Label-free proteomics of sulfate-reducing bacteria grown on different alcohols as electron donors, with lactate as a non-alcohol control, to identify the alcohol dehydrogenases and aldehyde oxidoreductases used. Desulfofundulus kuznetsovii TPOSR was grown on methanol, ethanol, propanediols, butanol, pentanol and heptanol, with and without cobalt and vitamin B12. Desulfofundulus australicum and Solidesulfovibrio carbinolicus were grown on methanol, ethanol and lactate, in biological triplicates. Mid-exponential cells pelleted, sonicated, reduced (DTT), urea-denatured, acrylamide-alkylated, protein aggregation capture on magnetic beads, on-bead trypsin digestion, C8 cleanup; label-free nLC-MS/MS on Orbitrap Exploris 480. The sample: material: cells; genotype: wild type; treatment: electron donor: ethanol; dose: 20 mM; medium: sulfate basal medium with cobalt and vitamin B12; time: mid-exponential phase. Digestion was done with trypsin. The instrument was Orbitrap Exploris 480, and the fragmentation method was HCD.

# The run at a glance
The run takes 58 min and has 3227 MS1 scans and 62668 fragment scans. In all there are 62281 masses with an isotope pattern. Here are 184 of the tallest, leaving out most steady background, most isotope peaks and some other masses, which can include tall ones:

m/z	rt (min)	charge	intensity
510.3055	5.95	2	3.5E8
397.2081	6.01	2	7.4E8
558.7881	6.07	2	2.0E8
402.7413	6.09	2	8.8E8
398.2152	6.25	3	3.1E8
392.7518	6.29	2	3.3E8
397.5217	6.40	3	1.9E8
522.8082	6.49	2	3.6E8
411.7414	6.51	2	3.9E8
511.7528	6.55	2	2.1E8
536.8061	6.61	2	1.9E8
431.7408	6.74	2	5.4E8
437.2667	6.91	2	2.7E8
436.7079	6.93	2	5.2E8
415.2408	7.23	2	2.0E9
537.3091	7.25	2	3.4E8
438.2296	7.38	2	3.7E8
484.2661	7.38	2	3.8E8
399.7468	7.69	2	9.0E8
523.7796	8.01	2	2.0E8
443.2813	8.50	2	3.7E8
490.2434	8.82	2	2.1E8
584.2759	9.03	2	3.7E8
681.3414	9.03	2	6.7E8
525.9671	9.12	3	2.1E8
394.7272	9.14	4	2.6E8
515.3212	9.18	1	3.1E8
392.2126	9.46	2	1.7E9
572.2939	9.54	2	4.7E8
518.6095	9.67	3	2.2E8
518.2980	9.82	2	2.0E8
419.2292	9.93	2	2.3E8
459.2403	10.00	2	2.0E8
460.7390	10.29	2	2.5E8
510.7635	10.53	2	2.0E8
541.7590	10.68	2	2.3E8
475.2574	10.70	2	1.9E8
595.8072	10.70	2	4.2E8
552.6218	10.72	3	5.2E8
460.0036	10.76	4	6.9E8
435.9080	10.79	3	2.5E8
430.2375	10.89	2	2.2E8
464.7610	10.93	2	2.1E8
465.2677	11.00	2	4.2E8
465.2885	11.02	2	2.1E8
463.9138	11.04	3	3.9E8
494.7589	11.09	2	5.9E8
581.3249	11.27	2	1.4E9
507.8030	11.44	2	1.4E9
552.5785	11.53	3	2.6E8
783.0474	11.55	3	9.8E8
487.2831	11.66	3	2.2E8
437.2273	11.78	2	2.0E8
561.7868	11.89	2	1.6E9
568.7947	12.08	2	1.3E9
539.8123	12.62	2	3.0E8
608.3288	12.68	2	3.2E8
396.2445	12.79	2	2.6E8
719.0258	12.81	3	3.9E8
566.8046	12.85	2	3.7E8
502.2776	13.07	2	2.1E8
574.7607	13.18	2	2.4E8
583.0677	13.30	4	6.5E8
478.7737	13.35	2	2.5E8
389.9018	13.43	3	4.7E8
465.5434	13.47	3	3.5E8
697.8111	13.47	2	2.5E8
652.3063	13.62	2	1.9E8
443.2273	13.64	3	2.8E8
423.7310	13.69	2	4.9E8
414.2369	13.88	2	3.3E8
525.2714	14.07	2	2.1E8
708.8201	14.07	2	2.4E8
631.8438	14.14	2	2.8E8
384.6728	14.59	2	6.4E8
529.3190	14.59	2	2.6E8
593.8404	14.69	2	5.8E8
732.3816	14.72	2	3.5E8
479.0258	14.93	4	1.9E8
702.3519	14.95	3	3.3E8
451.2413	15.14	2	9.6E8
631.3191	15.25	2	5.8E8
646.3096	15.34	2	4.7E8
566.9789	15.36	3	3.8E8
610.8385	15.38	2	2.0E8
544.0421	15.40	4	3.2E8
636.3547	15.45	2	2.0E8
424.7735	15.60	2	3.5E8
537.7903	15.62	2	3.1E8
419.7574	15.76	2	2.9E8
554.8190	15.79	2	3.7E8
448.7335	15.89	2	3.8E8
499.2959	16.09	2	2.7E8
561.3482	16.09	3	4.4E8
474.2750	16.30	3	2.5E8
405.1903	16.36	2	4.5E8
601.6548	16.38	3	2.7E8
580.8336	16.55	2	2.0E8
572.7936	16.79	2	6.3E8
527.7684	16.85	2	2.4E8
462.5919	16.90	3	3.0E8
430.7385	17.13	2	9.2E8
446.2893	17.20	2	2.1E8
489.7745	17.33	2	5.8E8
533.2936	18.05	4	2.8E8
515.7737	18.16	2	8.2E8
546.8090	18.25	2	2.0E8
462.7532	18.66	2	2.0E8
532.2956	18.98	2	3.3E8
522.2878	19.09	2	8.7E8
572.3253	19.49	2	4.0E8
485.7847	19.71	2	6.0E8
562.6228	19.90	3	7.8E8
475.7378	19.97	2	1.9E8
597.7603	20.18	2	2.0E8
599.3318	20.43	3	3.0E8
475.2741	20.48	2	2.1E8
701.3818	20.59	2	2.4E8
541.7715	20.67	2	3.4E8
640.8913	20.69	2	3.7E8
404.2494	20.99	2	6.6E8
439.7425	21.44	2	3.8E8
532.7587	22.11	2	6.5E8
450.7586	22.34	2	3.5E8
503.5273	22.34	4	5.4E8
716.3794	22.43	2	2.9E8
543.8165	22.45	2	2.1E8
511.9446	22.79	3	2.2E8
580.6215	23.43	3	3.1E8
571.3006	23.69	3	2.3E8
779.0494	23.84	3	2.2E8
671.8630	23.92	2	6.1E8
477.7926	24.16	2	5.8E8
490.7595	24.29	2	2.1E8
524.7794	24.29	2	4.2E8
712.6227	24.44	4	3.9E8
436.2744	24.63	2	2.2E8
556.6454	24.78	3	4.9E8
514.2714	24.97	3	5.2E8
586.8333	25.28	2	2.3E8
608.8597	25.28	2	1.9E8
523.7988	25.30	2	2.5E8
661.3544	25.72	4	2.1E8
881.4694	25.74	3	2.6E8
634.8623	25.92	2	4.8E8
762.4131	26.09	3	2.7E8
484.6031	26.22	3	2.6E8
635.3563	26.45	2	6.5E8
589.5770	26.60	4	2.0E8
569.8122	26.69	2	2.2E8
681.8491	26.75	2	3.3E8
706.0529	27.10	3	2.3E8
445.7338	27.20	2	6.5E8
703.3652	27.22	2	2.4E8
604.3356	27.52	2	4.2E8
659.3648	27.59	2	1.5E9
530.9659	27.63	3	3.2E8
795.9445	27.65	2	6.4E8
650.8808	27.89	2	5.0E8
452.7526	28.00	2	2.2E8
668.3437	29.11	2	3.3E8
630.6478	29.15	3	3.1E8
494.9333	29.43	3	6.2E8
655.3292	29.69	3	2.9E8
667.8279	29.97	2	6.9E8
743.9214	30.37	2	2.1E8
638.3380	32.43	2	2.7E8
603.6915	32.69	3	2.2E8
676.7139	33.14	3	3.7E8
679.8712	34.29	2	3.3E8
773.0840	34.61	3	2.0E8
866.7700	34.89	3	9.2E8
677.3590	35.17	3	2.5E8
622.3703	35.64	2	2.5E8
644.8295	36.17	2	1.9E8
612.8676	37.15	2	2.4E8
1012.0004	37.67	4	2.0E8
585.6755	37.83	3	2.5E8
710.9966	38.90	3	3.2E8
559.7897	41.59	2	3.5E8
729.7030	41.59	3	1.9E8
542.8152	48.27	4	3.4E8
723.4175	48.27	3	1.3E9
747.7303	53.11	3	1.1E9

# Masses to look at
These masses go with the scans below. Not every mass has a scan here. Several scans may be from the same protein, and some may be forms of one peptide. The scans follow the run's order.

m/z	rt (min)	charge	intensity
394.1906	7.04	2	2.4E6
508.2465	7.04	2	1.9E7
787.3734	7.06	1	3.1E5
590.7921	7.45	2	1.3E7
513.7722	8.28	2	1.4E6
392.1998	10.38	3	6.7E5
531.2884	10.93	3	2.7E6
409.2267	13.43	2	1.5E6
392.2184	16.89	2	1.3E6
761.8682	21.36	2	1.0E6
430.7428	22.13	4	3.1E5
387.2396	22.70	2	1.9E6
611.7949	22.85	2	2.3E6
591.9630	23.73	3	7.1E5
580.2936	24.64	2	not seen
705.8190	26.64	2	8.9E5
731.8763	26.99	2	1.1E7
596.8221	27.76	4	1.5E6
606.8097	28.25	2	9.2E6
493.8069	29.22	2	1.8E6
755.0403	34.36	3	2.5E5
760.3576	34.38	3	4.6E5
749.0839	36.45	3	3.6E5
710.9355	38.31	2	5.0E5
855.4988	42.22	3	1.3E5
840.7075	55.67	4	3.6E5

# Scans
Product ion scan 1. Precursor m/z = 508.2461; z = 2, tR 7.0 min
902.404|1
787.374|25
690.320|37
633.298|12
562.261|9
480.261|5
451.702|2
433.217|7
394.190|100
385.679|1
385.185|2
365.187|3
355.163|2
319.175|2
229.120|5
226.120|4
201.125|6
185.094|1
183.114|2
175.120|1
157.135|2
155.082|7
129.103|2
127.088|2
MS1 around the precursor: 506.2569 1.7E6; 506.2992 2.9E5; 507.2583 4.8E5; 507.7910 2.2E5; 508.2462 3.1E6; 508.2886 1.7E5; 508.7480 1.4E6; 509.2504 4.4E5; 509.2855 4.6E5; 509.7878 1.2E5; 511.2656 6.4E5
Interpreted peaks: 175.120: y1 +R; 319.175: y3 +SG; 433.217: y4 +N; 562.261: y5 +E; 633.298: y6 +A; 690.320: y7 +G; 787.374: y8 +P; 394.190: y8(2+); 902.404: y9 +D; 451.702: y9(2+); 229.120: b2 +LD; 385.185: y8-18(2+); 385.679: y8-17(2+); 365.187: b4-18; 201.125: a2; 127.088: int PG-28; 155.082: int PG; 226.120: int PGA; 355.163: int PGAE
Proposed sequence: LDPGAENSGR
Est. probability: 0.99

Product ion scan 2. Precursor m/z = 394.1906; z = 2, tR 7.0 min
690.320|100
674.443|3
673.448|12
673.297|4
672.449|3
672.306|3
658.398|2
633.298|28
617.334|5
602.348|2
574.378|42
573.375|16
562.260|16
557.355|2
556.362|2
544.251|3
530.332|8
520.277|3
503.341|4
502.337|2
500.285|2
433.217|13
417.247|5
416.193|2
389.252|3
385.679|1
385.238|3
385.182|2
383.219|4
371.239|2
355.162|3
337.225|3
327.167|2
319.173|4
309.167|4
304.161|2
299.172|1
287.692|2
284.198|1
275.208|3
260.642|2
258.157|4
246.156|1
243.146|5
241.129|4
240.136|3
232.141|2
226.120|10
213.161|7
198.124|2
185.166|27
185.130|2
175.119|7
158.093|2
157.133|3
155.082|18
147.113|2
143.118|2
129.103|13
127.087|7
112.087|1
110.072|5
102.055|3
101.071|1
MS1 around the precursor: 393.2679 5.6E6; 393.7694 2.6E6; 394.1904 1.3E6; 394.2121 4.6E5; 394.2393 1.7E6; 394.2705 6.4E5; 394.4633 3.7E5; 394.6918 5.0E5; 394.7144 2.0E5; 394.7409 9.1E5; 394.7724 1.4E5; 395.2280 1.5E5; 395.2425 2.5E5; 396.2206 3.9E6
Against scan 1, the neutral mass is about 228.11 Da lighter. The two peak together, so the shorter may have broken off the longer in the ion source. Recurring here: that scan's y1, y3, y4, y5, y6 and y7.
Interpreted peaks: 175.119: y1 +R; 232.141: y2 +G; 319.173: y3 +S; 433.217: y4 +N; 562.260: y5 +E; 633.298: y6 +A; 690.320: y7 +G; 155.082: b2 +PG; 226.120: b3 +A; 355.162: b4 +E; 158.093: y1-17; 416.193: y4-17; 544.251: y5-18; 672.306: y7-18; 673.297: y7-17; 127.087: a2; 198.124: a3; 327.167: a4; 385.182: precursor-18(2+); 385.679: precursor-17(2+); 102.055: Imm-E; 112.087: Imm-R-17
Proposed sequence: PGAENSGR
Est. probability: 0.99

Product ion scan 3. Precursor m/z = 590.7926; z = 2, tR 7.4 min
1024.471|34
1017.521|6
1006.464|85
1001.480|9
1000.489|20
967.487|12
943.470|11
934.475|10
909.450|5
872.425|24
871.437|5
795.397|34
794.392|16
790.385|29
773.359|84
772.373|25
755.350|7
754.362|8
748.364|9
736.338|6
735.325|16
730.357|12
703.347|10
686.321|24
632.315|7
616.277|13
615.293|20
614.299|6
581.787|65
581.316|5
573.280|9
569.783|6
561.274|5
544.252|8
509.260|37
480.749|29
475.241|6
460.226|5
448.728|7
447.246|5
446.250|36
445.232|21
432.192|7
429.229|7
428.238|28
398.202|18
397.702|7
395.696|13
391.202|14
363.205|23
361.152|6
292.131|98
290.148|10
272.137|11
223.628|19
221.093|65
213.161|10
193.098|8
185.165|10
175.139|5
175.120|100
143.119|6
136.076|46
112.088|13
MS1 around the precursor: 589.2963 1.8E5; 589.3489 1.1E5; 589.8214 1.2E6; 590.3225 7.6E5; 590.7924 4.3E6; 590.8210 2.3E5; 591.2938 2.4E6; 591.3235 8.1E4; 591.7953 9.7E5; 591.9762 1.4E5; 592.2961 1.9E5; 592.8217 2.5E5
Interpreted peaks: 175.120: y1 +R; 290.148: y2 +D; 446.250: y3 +R; 561.274: y4 +D; 632.315: y5 +A; 703.347: y6 +A; 790.385: y7 +S; 395.696: y7(2+); 445.232: y8(2+) +V; 480.749: y9(2+) +A; 1017.521: y10 +G; 509.260: y10(2+); 221.093: b2 +YG; 292.131: b3 +A; 391.202: b4 +V; 1006.464: b10; 272.137: y2-18; 428.238: y3-18; 544.252: y4-17; 614.299: y5-18; 615.293: y5-17; 686.321: y6-17; 772.373: y7-18; 773.359: y7-17; 871.437: y8-18; 872.425: y8-17; 943.470: y9-17; 1000.489: y10-17; 460.226: b5-18; 193.098: a2; 363.205: a4; 581.787: precursor-18(2+); 112.088: Imm-R-17; 136.076: Imm-Y
Proposed sequence: YGAVSAADRDR
Est. probability: 0.99

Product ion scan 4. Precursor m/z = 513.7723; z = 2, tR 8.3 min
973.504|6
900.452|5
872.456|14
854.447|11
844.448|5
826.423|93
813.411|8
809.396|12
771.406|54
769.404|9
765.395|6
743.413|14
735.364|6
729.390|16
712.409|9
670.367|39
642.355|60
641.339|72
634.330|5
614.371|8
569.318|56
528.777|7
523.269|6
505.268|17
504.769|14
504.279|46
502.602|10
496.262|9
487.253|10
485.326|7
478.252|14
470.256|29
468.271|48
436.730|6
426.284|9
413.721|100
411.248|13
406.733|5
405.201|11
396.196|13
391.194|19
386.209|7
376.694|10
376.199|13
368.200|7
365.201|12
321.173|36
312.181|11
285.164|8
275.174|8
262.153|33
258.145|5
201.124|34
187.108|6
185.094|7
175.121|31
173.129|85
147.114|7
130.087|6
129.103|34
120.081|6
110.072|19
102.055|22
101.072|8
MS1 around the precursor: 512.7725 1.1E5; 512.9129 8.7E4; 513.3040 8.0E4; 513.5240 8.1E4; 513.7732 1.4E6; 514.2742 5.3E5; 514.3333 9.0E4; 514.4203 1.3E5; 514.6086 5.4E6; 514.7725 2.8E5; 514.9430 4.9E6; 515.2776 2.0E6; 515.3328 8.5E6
Interpreted peaks: 175.121: y1 +R; 262.153: y2 +S; 391.194: y3 +E; 504.279: y4 +L; 641.339: y5 +H; 321.173: y5(2+); 769.404: y6 +Q; 826.423: y7 +G; 470.256: y8(2+) +L; 201.124: b2 +SL; 258.145: b3 +G; 386.209: b4 +Q; 523.269: b5 +H; 765.395: b7 +LE; 487.253: y4-17; 376.199: y6-18(2+); 376.694: y6-17(2+); 809.396: y7-17; 405.201: y7-17(2+); 368.200: b4-18; 173.129: a2; 504.769: precursor-18(2+); 101.072: Imm-Q; 102.055: Imm-E; 110.072: Imm-H; 505.268: precursor-18(2+)+i
Proposed sequence: SLGQHLESR
Est. probability: 0.99

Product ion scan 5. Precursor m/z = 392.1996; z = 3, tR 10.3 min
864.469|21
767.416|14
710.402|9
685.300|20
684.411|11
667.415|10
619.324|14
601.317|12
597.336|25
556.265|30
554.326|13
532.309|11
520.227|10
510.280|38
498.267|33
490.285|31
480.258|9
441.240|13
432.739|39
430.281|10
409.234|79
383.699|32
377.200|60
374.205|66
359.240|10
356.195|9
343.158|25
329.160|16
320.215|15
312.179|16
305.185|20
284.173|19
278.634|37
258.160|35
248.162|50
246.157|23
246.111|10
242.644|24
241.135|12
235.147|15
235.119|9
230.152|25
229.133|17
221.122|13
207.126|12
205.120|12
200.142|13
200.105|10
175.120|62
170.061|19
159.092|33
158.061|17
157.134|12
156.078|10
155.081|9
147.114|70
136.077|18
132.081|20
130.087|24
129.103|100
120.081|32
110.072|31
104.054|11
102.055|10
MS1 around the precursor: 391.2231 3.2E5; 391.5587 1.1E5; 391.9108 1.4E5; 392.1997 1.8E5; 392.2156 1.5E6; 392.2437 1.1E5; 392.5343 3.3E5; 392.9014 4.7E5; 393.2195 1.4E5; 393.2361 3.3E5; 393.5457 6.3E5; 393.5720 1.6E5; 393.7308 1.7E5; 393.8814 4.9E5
Interpreted peaks: 175.120: y1 +R; 246.157: y2 +A; 377.200: y3 +M; 490.285: y4 +L; 619.324: y5 +E; 441.240: b3 +FRH; 221.122: b3(2+); 556.265: b4 +D; 278.634: b4(2+); 685.300: b5 +E; 343.158: b5(2+); 229.133: y2-17; 601.317: y5-18; 102.055: Imm-E; 104.054: Imm-M; 110.072: Imm-H; 120.081: Imm-F
Proposed sequence: FRHDELMAR
Est. probability: 0.99

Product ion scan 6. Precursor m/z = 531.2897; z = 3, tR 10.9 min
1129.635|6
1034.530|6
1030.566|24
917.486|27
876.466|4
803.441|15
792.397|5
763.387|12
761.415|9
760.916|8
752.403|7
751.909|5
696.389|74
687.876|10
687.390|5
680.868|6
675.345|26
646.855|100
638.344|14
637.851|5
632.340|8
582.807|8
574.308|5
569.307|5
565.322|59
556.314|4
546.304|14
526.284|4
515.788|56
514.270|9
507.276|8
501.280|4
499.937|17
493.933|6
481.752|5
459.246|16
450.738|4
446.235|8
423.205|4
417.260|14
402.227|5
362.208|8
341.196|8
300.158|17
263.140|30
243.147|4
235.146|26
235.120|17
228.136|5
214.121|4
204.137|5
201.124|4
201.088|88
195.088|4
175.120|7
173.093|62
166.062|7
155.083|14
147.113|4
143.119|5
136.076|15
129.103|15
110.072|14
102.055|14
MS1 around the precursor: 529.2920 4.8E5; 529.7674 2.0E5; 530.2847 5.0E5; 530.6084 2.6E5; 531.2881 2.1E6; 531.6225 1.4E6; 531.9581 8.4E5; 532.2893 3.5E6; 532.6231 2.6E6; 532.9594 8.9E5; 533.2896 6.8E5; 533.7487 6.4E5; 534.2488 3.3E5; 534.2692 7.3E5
Interpreted peaks: -
Proposed sequence: no peptide assigned

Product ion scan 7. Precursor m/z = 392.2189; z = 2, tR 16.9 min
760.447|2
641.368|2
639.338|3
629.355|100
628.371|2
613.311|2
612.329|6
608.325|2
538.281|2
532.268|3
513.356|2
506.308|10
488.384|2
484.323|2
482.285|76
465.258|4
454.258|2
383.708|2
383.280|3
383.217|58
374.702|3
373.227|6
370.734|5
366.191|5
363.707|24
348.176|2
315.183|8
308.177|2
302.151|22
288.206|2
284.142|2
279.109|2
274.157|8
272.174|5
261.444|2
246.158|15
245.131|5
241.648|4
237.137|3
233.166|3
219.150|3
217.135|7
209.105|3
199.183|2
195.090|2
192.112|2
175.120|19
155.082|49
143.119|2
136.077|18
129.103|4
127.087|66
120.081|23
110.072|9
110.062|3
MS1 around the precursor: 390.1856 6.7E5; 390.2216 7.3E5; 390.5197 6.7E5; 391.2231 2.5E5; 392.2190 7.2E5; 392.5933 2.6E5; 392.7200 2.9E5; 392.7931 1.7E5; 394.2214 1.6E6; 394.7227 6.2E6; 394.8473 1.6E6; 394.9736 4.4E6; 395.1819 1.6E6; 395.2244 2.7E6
Interpreted peaks: 175.120: y1 +R; 246.158: y2 +A; 383.217: y3 +H; 482.285: y4 +V; 241.648: y4(2+); 629.355: y5 +F; 315.183: y5(2+); 363.707: y6(2+) +P; 155.082: b2 +GP; 302.151: b3 +F; 538.281: b5 +VH; 366.191: y3-17; 465.258: y4-17; 612.329: y5-17; 284.142: b3-18; 127.087: a2; 274.157: a3; 383.708: precursor-17(2+); 209.105: int HA; 217.135: int PF-28; 237.137: int VH; 245.131: int PF; 110.072: Imm-H; 120.081: Imm-F
Proposed sequence: GPFVHAR
Est. probability: 0.99

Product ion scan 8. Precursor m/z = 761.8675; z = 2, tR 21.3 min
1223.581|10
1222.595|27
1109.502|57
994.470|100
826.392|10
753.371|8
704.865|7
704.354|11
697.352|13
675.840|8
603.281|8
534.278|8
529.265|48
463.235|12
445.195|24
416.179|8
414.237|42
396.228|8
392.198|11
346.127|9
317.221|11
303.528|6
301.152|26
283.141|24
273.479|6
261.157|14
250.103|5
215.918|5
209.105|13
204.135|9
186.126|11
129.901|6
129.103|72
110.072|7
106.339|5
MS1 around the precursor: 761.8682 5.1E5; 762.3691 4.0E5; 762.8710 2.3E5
Interpreted peaks: 204.135: y2 +GK; 261.157: y3 +G; 392.198: y4 +M; 463.235: y5 +A; 534.278: y6 +A; 994.470: y10; 1109.502: y11 +D; 1222.595: y12 +I; 675.840: y13(2+) +K; 704.354: y14(2+) +G; 301.152: b3 +DGK; 414.237: b4 +I; 529.265: b5 +D; 697.352: b7 +PA; 826.392: b8 +E; 129.103: y1-18; 186.126: y2-18; 603.281: y12-17(2+); 283.141: b3-18; 396.228: b4-18
Proposed sequence: DGKIDPAEYAAMGGK
Est. probability: 0.99

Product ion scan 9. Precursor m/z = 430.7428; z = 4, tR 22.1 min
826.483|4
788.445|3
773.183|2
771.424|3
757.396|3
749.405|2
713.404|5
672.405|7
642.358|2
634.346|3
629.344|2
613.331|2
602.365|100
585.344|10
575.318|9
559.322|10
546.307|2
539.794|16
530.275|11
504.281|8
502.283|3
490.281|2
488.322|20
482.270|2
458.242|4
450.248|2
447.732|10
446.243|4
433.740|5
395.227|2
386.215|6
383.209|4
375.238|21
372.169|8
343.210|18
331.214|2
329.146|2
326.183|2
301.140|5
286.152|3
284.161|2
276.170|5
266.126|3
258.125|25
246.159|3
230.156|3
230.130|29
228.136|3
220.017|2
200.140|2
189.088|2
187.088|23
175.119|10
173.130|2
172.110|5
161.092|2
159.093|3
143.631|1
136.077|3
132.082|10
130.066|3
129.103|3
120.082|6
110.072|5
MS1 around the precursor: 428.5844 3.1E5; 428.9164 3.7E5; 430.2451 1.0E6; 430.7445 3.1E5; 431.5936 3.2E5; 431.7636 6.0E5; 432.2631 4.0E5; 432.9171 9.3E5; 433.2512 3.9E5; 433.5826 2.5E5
Interpreted peaks: 175.119: y1 +R; 246.159: y2 +A; 343.210: y3 +P; 172.110: y3(2+); 458.242: y4 +D; 642.358: y6 +AI; 713.404: y7 +A; 826.483: y8 +L; 482.270: y9(2+) +H; 546.307: y11(2+) +AG; 286.152: b2 +RE; 383.209: b3 +P; 530.275: b4 +F; 629.344: b5 +V; 757.396: b7 +AG; 447.732: b8(2+) +H; 504.281: b9(2+) +L; 539.794: b10(2+) +A; 575.318: b11(2+) +A; 326.183: y3-17; 502.283: a4; 228.136: int VAG; 266.126: int AGH; 110.072: Imm-H; 120.082: Imm-F
Proposed sequence: REPFVAGHLAAIDPAR
Est. probability: 0.99

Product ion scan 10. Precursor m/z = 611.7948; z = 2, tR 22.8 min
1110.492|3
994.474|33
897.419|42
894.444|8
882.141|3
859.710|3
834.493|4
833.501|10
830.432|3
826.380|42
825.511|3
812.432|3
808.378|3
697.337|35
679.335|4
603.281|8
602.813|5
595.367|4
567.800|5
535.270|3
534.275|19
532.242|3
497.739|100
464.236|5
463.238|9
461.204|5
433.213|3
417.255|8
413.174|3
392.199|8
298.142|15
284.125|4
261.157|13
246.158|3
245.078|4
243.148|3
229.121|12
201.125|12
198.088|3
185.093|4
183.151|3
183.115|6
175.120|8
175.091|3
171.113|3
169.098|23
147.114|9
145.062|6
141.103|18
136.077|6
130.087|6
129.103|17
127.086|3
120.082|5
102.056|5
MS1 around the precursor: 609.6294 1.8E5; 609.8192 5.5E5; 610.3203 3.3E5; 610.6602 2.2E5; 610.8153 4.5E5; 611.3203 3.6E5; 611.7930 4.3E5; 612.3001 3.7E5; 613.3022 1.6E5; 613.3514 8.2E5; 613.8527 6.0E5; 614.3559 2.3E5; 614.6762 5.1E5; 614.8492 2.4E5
Against scan 8, the neutral mass is about 300.15 Da lighter. The peaks in common include that scan's y3, y4, y5, y6 and y10. Shifted by that mass: scan 8's b5 to 229.121 (b2 here).
Interpreted peaks: 147.114: y1 +K; 261.157: y3 +GG; 392.199: y4 +M; 463.238: y5 +A; 534.275: y6 +A; 697.337: y7 +Y; 826.380: y8 +E; 897.419: y9 +A; 994.474: y10 +P; 497.739: y10(2+); 229.121: b2 +ID; 129.103: y1-18; 130.087: y1-17; 243.148: y3-18; 808.378: y8-18; 201.125: a2; 603.281: precursor-17(2+); 141.103: int PA-28; 169.098: int PA; 284.125: int DPA; 298.142: int PAE; 461.204: int PAEY; 532.242: int PAEYA; 102.056: Imm-E; 136.077: Imm-Y
Proposed sequence: IDPAEYAAMGGK
Est. probability: 0.99

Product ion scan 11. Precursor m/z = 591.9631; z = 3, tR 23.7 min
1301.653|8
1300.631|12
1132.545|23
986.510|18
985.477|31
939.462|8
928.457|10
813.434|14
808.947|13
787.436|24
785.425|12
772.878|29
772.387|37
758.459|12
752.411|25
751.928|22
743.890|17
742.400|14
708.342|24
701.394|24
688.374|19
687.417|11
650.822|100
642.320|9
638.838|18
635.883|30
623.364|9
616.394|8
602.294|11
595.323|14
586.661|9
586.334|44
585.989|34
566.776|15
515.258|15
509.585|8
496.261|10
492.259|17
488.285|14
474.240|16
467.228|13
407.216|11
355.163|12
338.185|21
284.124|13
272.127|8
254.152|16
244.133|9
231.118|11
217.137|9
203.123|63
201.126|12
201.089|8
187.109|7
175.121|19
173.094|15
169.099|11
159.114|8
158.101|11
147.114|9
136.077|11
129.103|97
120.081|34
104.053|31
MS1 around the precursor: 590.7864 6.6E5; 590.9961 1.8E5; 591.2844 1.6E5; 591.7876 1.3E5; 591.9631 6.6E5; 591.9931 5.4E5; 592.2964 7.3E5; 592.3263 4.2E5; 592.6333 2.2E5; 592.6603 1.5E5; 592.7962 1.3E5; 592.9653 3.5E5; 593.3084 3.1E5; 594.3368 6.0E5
Interpreted peaks: -
Proposed sequence: not identified

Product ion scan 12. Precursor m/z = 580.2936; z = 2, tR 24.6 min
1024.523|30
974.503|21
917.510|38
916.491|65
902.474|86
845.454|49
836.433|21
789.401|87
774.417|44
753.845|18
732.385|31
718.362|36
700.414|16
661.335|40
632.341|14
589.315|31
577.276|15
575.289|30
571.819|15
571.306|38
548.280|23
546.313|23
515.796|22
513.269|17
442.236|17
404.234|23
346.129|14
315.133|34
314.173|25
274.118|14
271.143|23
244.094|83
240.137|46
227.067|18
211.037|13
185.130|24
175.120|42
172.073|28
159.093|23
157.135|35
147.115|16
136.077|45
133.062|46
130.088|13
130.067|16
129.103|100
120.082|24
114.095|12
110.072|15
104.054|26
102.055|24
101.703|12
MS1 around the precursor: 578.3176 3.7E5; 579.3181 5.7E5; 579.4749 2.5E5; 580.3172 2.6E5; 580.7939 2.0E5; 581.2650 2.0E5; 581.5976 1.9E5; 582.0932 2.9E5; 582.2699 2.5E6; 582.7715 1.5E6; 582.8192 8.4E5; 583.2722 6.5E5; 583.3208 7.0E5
Interpreted peaks: 147.115: y1 +K; 404.234: y3 +WA; 546.313: y5 +AA; 661.335: y6 +D; 774.417: y7 +L; 845.454: y8 +A; 916.491: y9 +A; 244.094: b2 +DQ; 315.133: b3 +A; 129.103: y1-18; 130.088: y1-17; 227.067: b2-17; 271.143: int QAA; 159.093: Imm-W
Proposed sequence: DQAALDAAWAK
Est. probability: 0.99

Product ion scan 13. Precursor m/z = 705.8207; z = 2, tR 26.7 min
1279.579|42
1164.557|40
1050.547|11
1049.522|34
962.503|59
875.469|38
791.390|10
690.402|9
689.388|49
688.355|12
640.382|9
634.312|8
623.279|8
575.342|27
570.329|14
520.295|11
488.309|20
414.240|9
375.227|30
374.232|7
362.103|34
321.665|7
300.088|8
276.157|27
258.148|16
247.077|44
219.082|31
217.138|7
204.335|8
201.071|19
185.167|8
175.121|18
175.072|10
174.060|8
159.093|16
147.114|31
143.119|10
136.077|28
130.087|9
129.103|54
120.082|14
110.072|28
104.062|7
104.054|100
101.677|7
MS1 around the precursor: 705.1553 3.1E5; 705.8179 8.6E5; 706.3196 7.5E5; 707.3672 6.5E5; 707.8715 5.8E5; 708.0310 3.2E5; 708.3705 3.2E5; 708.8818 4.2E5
Interpreted peaks: 147.114: y1 +K; 276.157: y2 +E; 375.227: y3 +V; 488.309: y4 +I; 575.342: y5 +S; 689.388: y6 +N; 875.469: y7 +W; 962.503: y8 +S; 1049.522: y9 +S; 1164.557: y10 +D; 1279.579: y11 +D; 247.077: b2 +MD; 362.103: b3 +D; 129.103: y1-18; 130.087: y1-17; 258.148: y2-18; 219.082: a2; 175.072: int SS; 104.054: Imm-M; 159.093: Imm-W
Proposed sequence: MDDSSWNSIVEK
Est. probability: 0.99

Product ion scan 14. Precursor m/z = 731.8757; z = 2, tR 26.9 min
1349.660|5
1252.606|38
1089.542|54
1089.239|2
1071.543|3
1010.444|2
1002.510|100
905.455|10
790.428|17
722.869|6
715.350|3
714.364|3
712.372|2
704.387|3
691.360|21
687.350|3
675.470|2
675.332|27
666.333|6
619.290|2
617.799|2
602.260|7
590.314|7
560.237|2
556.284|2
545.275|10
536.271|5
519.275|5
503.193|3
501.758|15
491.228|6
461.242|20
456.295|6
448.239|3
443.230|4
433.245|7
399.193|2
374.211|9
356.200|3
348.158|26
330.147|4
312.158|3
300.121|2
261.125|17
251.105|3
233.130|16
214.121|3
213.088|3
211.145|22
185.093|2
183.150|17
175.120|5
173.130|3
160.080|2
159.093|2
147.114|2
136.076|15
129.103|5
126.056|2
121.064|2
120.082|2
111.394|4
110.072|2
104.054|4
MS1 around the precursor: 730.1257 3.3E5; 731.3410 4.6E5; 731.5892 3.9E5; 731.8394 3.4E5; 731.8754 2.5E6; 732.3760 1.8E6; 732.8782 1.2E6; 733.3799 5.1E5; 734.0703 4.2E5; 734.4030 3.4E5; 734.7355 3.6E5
Interpreted peaks: 175.120: y1 +R; 448.239: y4 +MAA; 519.275: y5 +A; 590.314: y6 +A; 691.360: y7 +T; 790.428: y8 +V; 905.455: y9 +D; 1002.510: y10 +P; 501.758: y10(2+); 1089.542: y11 +S; 545.275: y11(2+); 1252.606: y12 +Y; 1349.660: y13 +P; 675.332: y13(2+); 211.145: b2 +LP; 374.211: b3 +Y; 461.242: b4 +S; 536.271: y11-18(2+); 617.799: y12-18(2+); 666.333: y13-18(2+); 356.200: b3-18; 443.230: b4-18; 183.150: a2; 433.245: a4; 722.869: precursor-18(2+); 185.093: int SP; 213.088: int PD; 233.130: int PY-28; 251.105: int YS; 261.125: int PY; 300.121: int SPD; 312.158: int PDV; 330.147: int PYS-18; 348.158: int PYS; 560.237: int PYSPD; 104.054: Imm-M; 136.076: Imm-Y
Proposed sequence: LPYSPDVTAAMAAR
Est. probability: 0.99

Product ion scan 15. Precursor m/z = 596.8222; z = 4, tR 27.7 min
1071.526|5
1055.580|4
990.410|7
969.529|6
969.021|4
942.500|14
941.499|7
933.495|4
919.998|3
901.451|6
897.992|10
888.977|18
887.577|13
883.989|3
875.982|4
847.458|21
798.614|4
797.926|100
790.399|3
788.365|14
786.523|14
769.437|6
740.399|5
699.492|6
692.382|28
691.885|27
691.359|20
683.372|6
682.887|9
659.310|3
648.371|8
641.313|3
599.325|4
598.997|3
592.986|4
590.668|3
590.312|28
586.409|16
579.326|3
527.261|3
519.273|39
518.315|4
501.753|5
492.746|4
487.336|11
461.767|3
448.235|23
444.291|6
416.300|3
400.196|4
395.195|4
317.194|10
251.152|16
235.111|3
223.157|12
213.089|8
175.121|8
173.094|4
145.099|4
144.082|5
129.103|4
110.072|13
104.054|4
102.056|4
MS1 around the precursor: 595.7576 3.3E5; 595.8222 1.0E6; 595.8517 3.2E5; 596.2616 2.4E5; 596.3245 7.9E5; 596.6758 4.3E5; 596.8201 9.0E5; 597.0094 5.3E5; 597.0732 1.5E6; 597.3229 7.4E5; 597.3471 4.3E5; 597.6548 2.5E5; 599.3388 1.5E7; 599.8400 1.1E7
Compared with scan 14, this peptide measures about 921.52 Da heavier. The peaks in common include that scan's y1, y4, y5, y6, y7 and y10(2+).
Interpreted peaks: 175.121: y1 +R; 317.194: y3 +AA; 448.235: y4 +M; 519.273: y5 +A; 590.312: y6 +A; 691.359: y7 +T; 501.753: y10(2+) +PDV; 400.196: b4; 461.767: b9(2+); 518.315: b10(2+) +L; 648.371: b12(2+) +PY; 691.885: b13(2+) +S; 797.926: b15(2+) +PD; 847.458: b16(2+) +V; 897.992: b17(2+) +T; 598.997: b17(3+); 933.495: b18(2+) +A; 969.021: b19(2+) +A; 492.746: y10-18(2+); 1071.526: y11-18; 692.382: b7-17; 682.887: b13-18(2+); 683.372: b13-17(2+); 888.977: b17-18(2+); 145.099: int TA-28; 173.094: int TA; 213.089: int PD; 659.310: int PYSPDV; 104.054: Imm-M; 969.529: b19(2+)+i
Proposed sequence: DAGRPIVGRLPYSPDVTAAMAAR
Est. probability: 0.99

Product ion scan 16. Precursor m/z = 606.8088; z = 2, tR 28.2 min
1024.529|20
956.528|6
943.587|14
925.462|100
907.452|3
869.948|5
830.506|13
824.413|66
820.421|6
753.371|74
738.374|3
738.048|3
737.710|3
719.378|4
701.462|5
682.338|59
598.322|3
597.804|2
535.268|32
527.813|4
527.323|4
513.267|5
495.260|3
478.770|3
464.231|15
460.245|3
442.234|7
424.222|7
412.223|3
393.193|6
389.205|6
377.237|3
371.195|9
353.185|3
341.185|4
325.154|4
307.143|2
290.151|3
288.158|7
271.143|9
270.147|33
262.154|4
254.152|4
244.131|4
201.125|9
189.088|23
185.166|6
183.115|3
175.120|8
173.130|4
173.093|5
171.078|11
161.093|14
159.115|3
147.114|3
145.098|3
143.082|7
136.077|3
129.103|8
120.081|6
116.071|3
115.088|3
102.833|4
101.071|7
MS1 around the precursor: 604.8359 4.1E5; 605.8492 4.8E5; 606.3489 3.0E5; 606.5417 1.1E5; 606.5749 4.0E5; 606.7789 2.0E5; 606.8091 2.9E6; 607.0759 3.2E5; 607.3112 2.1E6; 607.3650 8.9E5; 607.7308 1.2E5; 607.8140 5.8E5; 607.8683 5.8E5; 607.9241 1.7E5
Interpreted peaks: 175.120: y1 +R; 262.154: y2 +S; 393.193: y3 +M; 464.231: y4 +A; 535.268: y5 +A; 682.338: y6 +F; 753.371: y7 +A; 824.413: y8 +A; 925.462: y9 +T; 1024.529: y10 +V; 189.088: b2 +TS; 288.158: b3 +V; 389.205: b4 +T; 460.245: b5 +A; 820.421: b9; 907.452: y9-18; 171.078: b2-18; 270.147: b3-18; 371.195: b4-18; 442.234: b5-18; 513.267: b6-18; 161.093: a2; 597.804: precursor-18(2+); 115.088: int AA-28; 143.082: int AA; 145.098: int TA-28; 173.093: int TA; 173.130: int VT-28; 183.115: int VT-18; 201.125: int VT; 244.131: int TAA; 290.151: int AAF; 120.081: Imm-F
Proposed sequence: TSVTAAFAAMSR
Est. probability: 0.99

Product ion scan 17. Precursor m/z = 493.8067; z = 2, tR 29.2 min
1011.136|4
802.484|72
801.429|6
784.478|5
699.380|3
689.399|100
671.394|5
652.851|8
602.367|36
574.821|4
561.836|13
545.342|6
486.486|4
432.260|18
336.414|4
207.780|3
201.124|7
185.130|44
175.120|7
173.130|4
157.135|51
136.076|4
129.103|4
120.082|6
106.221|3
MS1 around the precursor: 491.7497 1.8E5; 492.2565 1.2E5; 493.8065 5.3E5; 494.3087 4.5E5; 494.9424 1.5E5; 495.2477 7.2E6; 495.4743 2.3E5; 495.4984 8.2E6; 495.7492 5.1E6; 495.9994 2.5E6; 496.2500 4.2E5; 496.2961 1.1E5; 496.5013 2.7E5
Interpreted peaks: 175.120: y1 +R; 432.260: y4 +GLS; 545.342: y5 +L; 602.367: y6 +G; 689.399: y7 +S; 802.484: y8 +L; 185.130: b2 +AL; 671.394: y7-18; 784.478: y8-18; 157.135: a2; 173.130: int LS-28; 201.124: int LS
Proposed sequence: ALLSGLGLSR
Est. probability: 0.99

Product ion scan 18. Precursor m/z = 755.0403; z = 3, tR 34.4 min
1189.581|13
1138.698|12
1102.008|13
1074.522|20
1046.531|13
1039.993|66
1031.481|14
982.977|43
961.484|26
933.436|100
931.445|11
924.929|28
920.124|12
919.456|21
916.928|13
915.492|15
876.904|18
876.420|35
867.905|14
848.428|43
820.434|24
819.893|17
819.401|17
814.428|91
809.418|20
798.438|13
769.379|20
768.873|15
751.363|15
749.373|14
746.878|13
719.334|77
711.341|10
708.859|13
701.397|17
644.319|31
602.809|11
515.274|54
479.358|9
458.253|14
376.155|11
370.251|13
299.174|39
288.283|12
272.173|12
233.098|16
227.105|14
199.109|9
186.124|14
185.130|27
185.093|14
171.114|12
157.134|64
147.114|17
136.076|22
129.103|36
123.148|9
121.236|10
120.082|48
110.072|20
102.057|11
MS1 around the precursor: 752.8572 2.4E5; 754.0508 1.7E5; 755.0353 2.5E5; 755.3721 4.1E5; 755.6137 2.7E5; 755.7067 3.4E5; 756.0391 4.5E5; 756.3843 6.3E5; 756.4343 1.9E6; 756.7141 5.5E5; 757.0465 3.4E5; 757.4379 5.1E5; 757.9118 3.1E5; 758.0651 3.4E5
Interpreted peaks: 272.173: y2 +PR; 458.253: y3 +W; 515.274: y4 +G; 644.319: y5 +E; 814.428: y7 +GL; 961.484: y8 +F; 1189.581: y10 +NN; 719.334: y12(2+) +PE[Cation:Na]; 768.873: y13(2+) +V; 819.401: y14(2+) +T; 876.420: y15(2+) +N; 933.436: y16(2+) +N; 982.977: y17(2+) +V; 1039.993: y18(2+) +N; 185.130: b2 +AL; 299.174: b3 +N; 1074.522: b10; 867.905: y15-17(2+); 924.929: y16-17(2+); 1031.481: y18-17(2+); 809.418: b8-17; 157.134: a2; 1046.531: a10; 749.373: precursor-17(3+); 171.114: int GL; 102.057: Imm-E; 120.082: Imm-F; 769.379: y13(2+)+i
Proposed sequence: ALNVNNTVPENNFGLEGWPR + a sodium ion in place of a proton (+21.982 Da) (site open)
Est. probability: 0.90

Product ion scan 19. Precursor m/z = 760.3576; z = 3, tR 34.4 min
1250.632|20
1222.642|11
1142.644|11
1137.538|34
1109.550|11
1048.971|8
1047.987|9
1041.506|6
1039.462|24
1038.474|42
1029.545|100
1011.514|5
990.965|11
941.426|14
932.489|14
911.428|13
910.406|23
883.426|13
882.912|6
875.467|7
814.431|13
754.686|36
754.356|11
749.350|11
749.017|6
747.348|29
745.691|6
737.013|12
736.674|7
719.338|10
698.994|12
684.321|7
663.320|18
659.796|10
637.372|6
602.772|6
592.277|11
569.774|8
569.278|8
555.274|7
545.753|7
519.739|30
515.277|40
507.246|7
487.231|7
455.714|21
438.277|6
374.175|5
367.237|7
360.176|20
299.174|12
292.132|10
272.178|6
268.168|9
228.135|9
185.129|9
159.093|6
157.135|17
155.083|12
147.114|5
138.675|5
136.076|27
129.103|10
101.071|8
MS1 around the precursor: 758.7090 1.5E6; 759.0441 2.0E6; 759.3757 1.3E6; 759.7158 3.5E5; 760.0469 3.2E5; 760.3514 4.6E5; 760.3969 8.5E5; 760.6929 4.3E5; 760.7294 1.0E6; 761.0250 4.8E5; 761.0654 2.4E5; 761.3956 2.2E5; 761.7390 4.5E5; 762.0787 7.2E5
Interpreted peaks: 272.178: y2 +PR; 515.277: y4 +GW; 814.431: y7 +GLE; 941.426: y16(2+); 990.965: y17(2+) +V; 1047.987: y18(2+) +N; 698.994: y18(3+); 185.129: b2 +AL; 299.174: b3 +N; 1039.462: y18-17(2+); 157.135: a2; 754.356: precursor-18(3+); 754.686: precursor-17(3+); 159.093: Imm-W
Proposed sequence: ALNVNNTVPENNFGLEGWPR plus a calcium ion in place of two protons (+37.947 Da), site not determined
Est. probability: 0.40

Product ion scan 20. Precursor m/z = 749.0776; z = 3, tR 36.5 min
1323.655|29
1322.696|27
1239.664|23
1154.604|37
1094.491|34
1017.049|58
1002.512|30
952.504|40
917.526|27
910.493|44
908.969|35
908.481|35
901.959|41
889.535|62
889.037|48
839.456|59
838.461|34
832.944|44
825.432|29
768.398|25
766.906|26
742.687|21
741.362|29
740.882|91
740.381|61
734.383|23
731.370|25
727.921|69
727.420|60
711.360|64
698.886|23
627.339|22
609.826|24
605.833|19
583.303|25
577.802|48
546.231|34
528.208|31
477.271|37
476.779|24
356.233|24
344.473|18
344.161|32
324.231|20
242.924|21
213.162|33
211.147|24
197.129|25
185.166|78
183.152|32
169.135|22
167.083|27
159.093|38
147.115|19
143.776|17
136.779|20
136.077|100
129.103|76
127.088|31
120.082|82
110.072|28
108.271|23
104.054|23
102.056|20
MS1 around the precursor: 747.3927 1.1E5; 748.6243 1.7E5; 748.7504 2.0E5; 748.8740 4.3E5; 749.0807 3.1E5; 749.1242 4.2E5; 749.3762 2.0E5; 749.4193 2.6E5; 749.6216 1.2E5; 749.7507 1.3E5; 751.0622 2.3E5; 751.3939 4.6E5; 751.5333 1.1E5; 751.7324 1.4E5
Interpreted peaks: -
Proposed sequence: no confident match

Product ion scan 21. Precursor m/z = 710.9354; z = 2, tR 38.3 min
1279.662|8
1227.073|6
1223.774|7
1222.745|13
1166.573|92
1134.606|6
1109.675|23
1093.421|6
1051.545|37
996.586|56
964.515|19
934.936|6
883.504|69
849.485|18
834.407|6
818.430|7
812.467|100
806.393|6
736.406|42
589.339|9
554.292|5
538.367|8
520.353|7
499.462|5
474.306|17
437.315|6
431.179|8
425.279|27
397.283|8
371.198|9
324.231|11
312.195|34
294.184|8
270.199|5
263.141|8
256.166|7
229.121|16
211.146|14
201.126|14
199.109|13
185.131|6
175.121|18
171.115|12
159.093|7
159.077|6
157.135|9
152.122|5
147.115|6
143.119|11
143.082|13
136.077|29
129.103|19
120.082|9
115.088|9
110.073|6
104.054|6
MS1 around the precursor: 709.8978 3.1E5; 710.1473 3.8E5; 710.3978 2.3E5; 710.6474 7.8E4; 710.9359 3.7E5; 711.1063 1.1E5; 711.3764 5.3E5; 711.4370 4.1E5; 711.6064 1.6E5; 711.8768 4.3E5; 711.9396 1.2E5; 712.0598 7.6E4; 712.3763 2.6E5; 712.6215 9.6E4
Interpreted peaks: 175.121: y1 +R; 812.467: y7; 883.504: y8 +A; 996.586: y9 +L; 1109.675: y10 +L; 1222.745: y11 +L; 199.109: b2 +TP; 312.195: b3 +L; 425.279: b4 +L; 538.367: b5 +L; 294.184: b3-18; 520.353: b5-18; 171.115: a2; 397.283: a4; 157.135: int LA-28; 185.131: int LA; 211.146: int PL; 324.231: int PLL; 437.315: int PLLL
Proposed sequence: TPLLLAPLAENLR
Est. probability: 0.99
Probable co-eluting peptide: AAIDSDIFDSLVR, charge 2, m/z 711.38; its peaks: 143.082: b2; 256.166: b3; 371.198: b4; 474.306: y4; 589.339: y5; 736.406: y6; 849.485: y7; 964.515: y8; 1051.545: y9; 1166.573: y10; 1279.662: y11

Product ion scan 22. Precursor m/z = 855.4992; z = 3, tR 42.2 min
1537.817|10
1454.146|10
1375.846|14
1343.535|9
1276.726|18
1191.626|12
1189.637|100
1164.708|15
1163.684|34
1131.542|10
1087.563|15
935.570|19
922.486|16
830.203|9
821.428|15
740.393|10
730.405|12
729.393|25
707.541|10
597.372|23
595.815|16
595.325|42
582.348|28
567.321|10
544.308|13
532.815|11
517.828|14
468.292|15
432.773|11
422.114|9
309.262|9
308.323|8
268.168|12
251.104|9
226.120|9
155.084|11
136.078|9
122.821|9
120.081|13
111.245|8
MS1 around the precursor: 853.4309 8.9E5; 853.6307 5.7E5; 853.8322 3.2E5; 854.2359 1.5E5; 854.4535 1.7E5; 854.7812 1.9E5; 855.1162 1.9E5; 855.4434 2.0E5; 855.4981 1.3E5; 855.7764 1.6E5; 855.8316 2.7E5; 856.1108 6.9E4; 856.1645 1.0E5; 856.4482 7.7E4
Interpreted peaks: 821.428: y8; 922.486: y9 +T; 1189.637: y12 +PGI; 595.325: y12(2+); 597.372: b5; 432.773: b8(2+) +PGL; 935.570: b9 +A; 468.292: b9(2+); 517.828: b10(2+) +V; 1163.684: b11 +E; 582.348: b11(2+); 1375.846: b13 +IV; 155.084: int PG; 268.168: int PGL; 567.321: int PGLAVE; 120.081: Imm-F
Proposed sequence: LRDLVPGLAVEIVPGITSFQAAAAR
Est. probability: 0.90

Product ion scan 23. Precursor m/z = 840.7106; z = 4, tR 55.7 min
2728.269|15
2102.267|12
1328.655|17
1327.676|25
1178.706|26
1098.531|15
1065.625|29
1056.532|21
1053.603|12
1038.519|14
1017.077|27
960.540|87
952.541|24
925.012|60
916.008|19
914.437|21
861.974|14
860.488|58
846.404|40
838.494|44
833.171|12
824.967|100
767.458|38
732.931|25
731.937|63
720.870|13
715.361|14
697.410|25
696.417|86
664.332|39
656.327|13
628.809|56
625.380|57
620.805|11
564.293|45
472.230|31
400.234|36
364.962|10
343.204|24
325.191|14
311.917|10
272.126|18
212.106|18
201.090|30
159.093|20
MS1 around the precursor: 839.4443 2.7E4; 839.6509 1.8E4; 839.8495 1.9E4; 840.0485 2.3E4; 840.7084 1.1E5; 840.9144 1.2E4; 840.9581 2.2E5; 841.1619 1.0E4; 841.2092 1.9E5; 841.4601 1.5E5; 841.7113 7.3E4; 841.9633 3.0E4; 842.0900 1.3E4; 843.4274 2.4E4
Interpreted peaks: 400.234: y3 +PQR; 625.380: y5 +PK; 696.417: y6 +A; 767.458: y7 +A; 838.494: y8 +A; 1065.625: y10 +NL; 1178.706: y11 +L; 731.937: y14(2+) +ANV; 824.967: y15(2+) +W; 860.488: y16(2+) +A; 925.012: y17(2+) +E; 960.540: y18(2+) +A; 1017.077: y19(2+) +L; 343.204: b3 +QTL; 846.404: b8; 1056.532: b10 +PL; 1327.676: b13 +AEA; 916.008: y17-18(2+); 212.106: b2-18; 325.191: b3-18; 1038.519: b10-18; 201.090: int AE; 272.126: int AEA; 159.093: Imm-W
Proposed sequence: QTLPEYGGPLAEALAEAWANVLNLAAAPKPQR
Est. probability: 0.90

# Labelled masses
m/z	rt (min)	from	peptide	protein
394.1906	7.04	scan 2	PGAENSGR	(4Fe-4S)-binding protein (A0A4V0YQJ2)
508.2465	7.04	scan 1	LDPGAENSGR	(4Fe-4S)-binding protein (A0A4V0YQJ2)
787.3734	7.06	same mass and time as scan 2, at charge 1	PGAENSGR	(4Fe-4S)-binding protein (A0A4V0YQJ2)
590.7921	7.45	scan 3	YGAVSAADRDR	(4Fe-4S)-binding protein (A0A4V0YQJ2)
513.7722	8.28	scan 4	SLGQHLESR	Uncharacterized protein (A0A4P6HRW7)
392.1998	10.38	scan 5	FRHDELMAR	Uncharacterized protein (A0A4P6HRW7)
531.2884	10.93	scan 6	unknown	-
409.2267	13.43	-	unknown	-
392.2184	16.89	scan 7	GPFVHAR	(4Fe-4S)-binding protein (A0A4V0YQJ2)
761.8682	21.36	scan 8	DGKIDPAEYAAMGGK	EF-hand domain-containing protein (A0A4P6HNR4)
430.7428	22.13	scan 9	REPFVAGHLAAIDPAR	(4Fe-4S)-binding protein (A0A4V0YQJ2)
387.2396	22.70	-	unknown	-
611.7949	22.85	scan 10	IDPAEYAAMGGK	EF-hand domain-containing protein (A0A4P6HNR4)
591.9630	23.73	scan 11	unknown	-
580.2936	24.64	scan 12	DQAALDAAWAK	cobI
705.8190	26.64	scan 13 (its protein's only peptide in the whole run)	MDDSSWNSIVEK	NHLP leader peptide family natural product (A0A4P6I0V1) (rests on one peptide)
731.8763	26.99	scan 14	LPYSPDVTAAMAAR	(4Fe-4S)-binding protein (A0A4V0YQJ2)
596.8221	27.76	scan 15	DAGRPIVGRLPYSPDVTAAMAAR	(4Fe-4S)-binding protein (A0A4V0YQJ2)
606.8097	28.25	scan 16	TSVTAAFAAMSR	(4Fe-4S)-binding protein (A0A4V0YQJ2)
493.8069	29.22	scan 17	ALLSGLGLSR	cobI
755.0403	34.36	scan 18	ALNVNNTVPENNFGLEGWPR, carrying a sodium ion in place of a proton (+21.982 Da) at an undetermined site	EF-hand domain-containing protein (A0A4P6HNR4)
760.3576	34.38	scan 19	ALNVNNTVPENNFGLEGWPR with a calcium ion in place of two protons (+37.947 Da); the site is not settled (only a guess)	EF-hand domain-containing protein (A0A4P6HNR4), if the peptide is right
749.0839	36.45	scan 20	unknown	-
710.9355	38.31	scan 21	TPLLLAPLAENLR	Uncharacterized protein (A0A4P6HRW7)
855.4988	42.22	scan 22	LRDLVPGLAVEIVPGITSFQAAAAR	cobI
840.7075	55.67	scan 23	QTLPEYGGPLAEALAEAWANVLNLAAAPKPQR	(4Fe-4S)-binding protein (A0A4V0YQJ2)

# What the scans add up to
- Scans 1, 2, 3, 7, 9, 14, 15, 16 and 23: 9 peptides of (4Fe-4S)-binding protein (C3Y92_04245, A0A4V0YQJ2, Solidesulfovibrio carbinolicus). These scans cover residues 16-27, 52-67, 80-90, 131-147 and 241-295 of its 298 residues.
- Scans 4, 5 and 21: 3 peptides of Uncharacterized protein (C3Y92_20305, A0A4P6HRW7, Solidesulfovibrio carbinolicus). These scans cover residues 197-205, 474-482 and 545-557 of its 656 residues.
- Scans 8, 10 and 18: 3 peptides of EF-hand domain-containing protein (C3Y92_17235, A0A4P6HNR4, Solidesulfovibrio carbinolicus). These scans cover residues 79-93 and 176-195 of its 202 residues. Scan 19 may belong here too.
- Scans 12, 17 and 22: 3 peptides of Precorrin-2 C(20)-methyltransferase (cobI, A0A4V0YR17, Solidesulfovibrio carbinolicus). These scans cover residues 71-81, 117-141 and 189-198 of its 237 residues.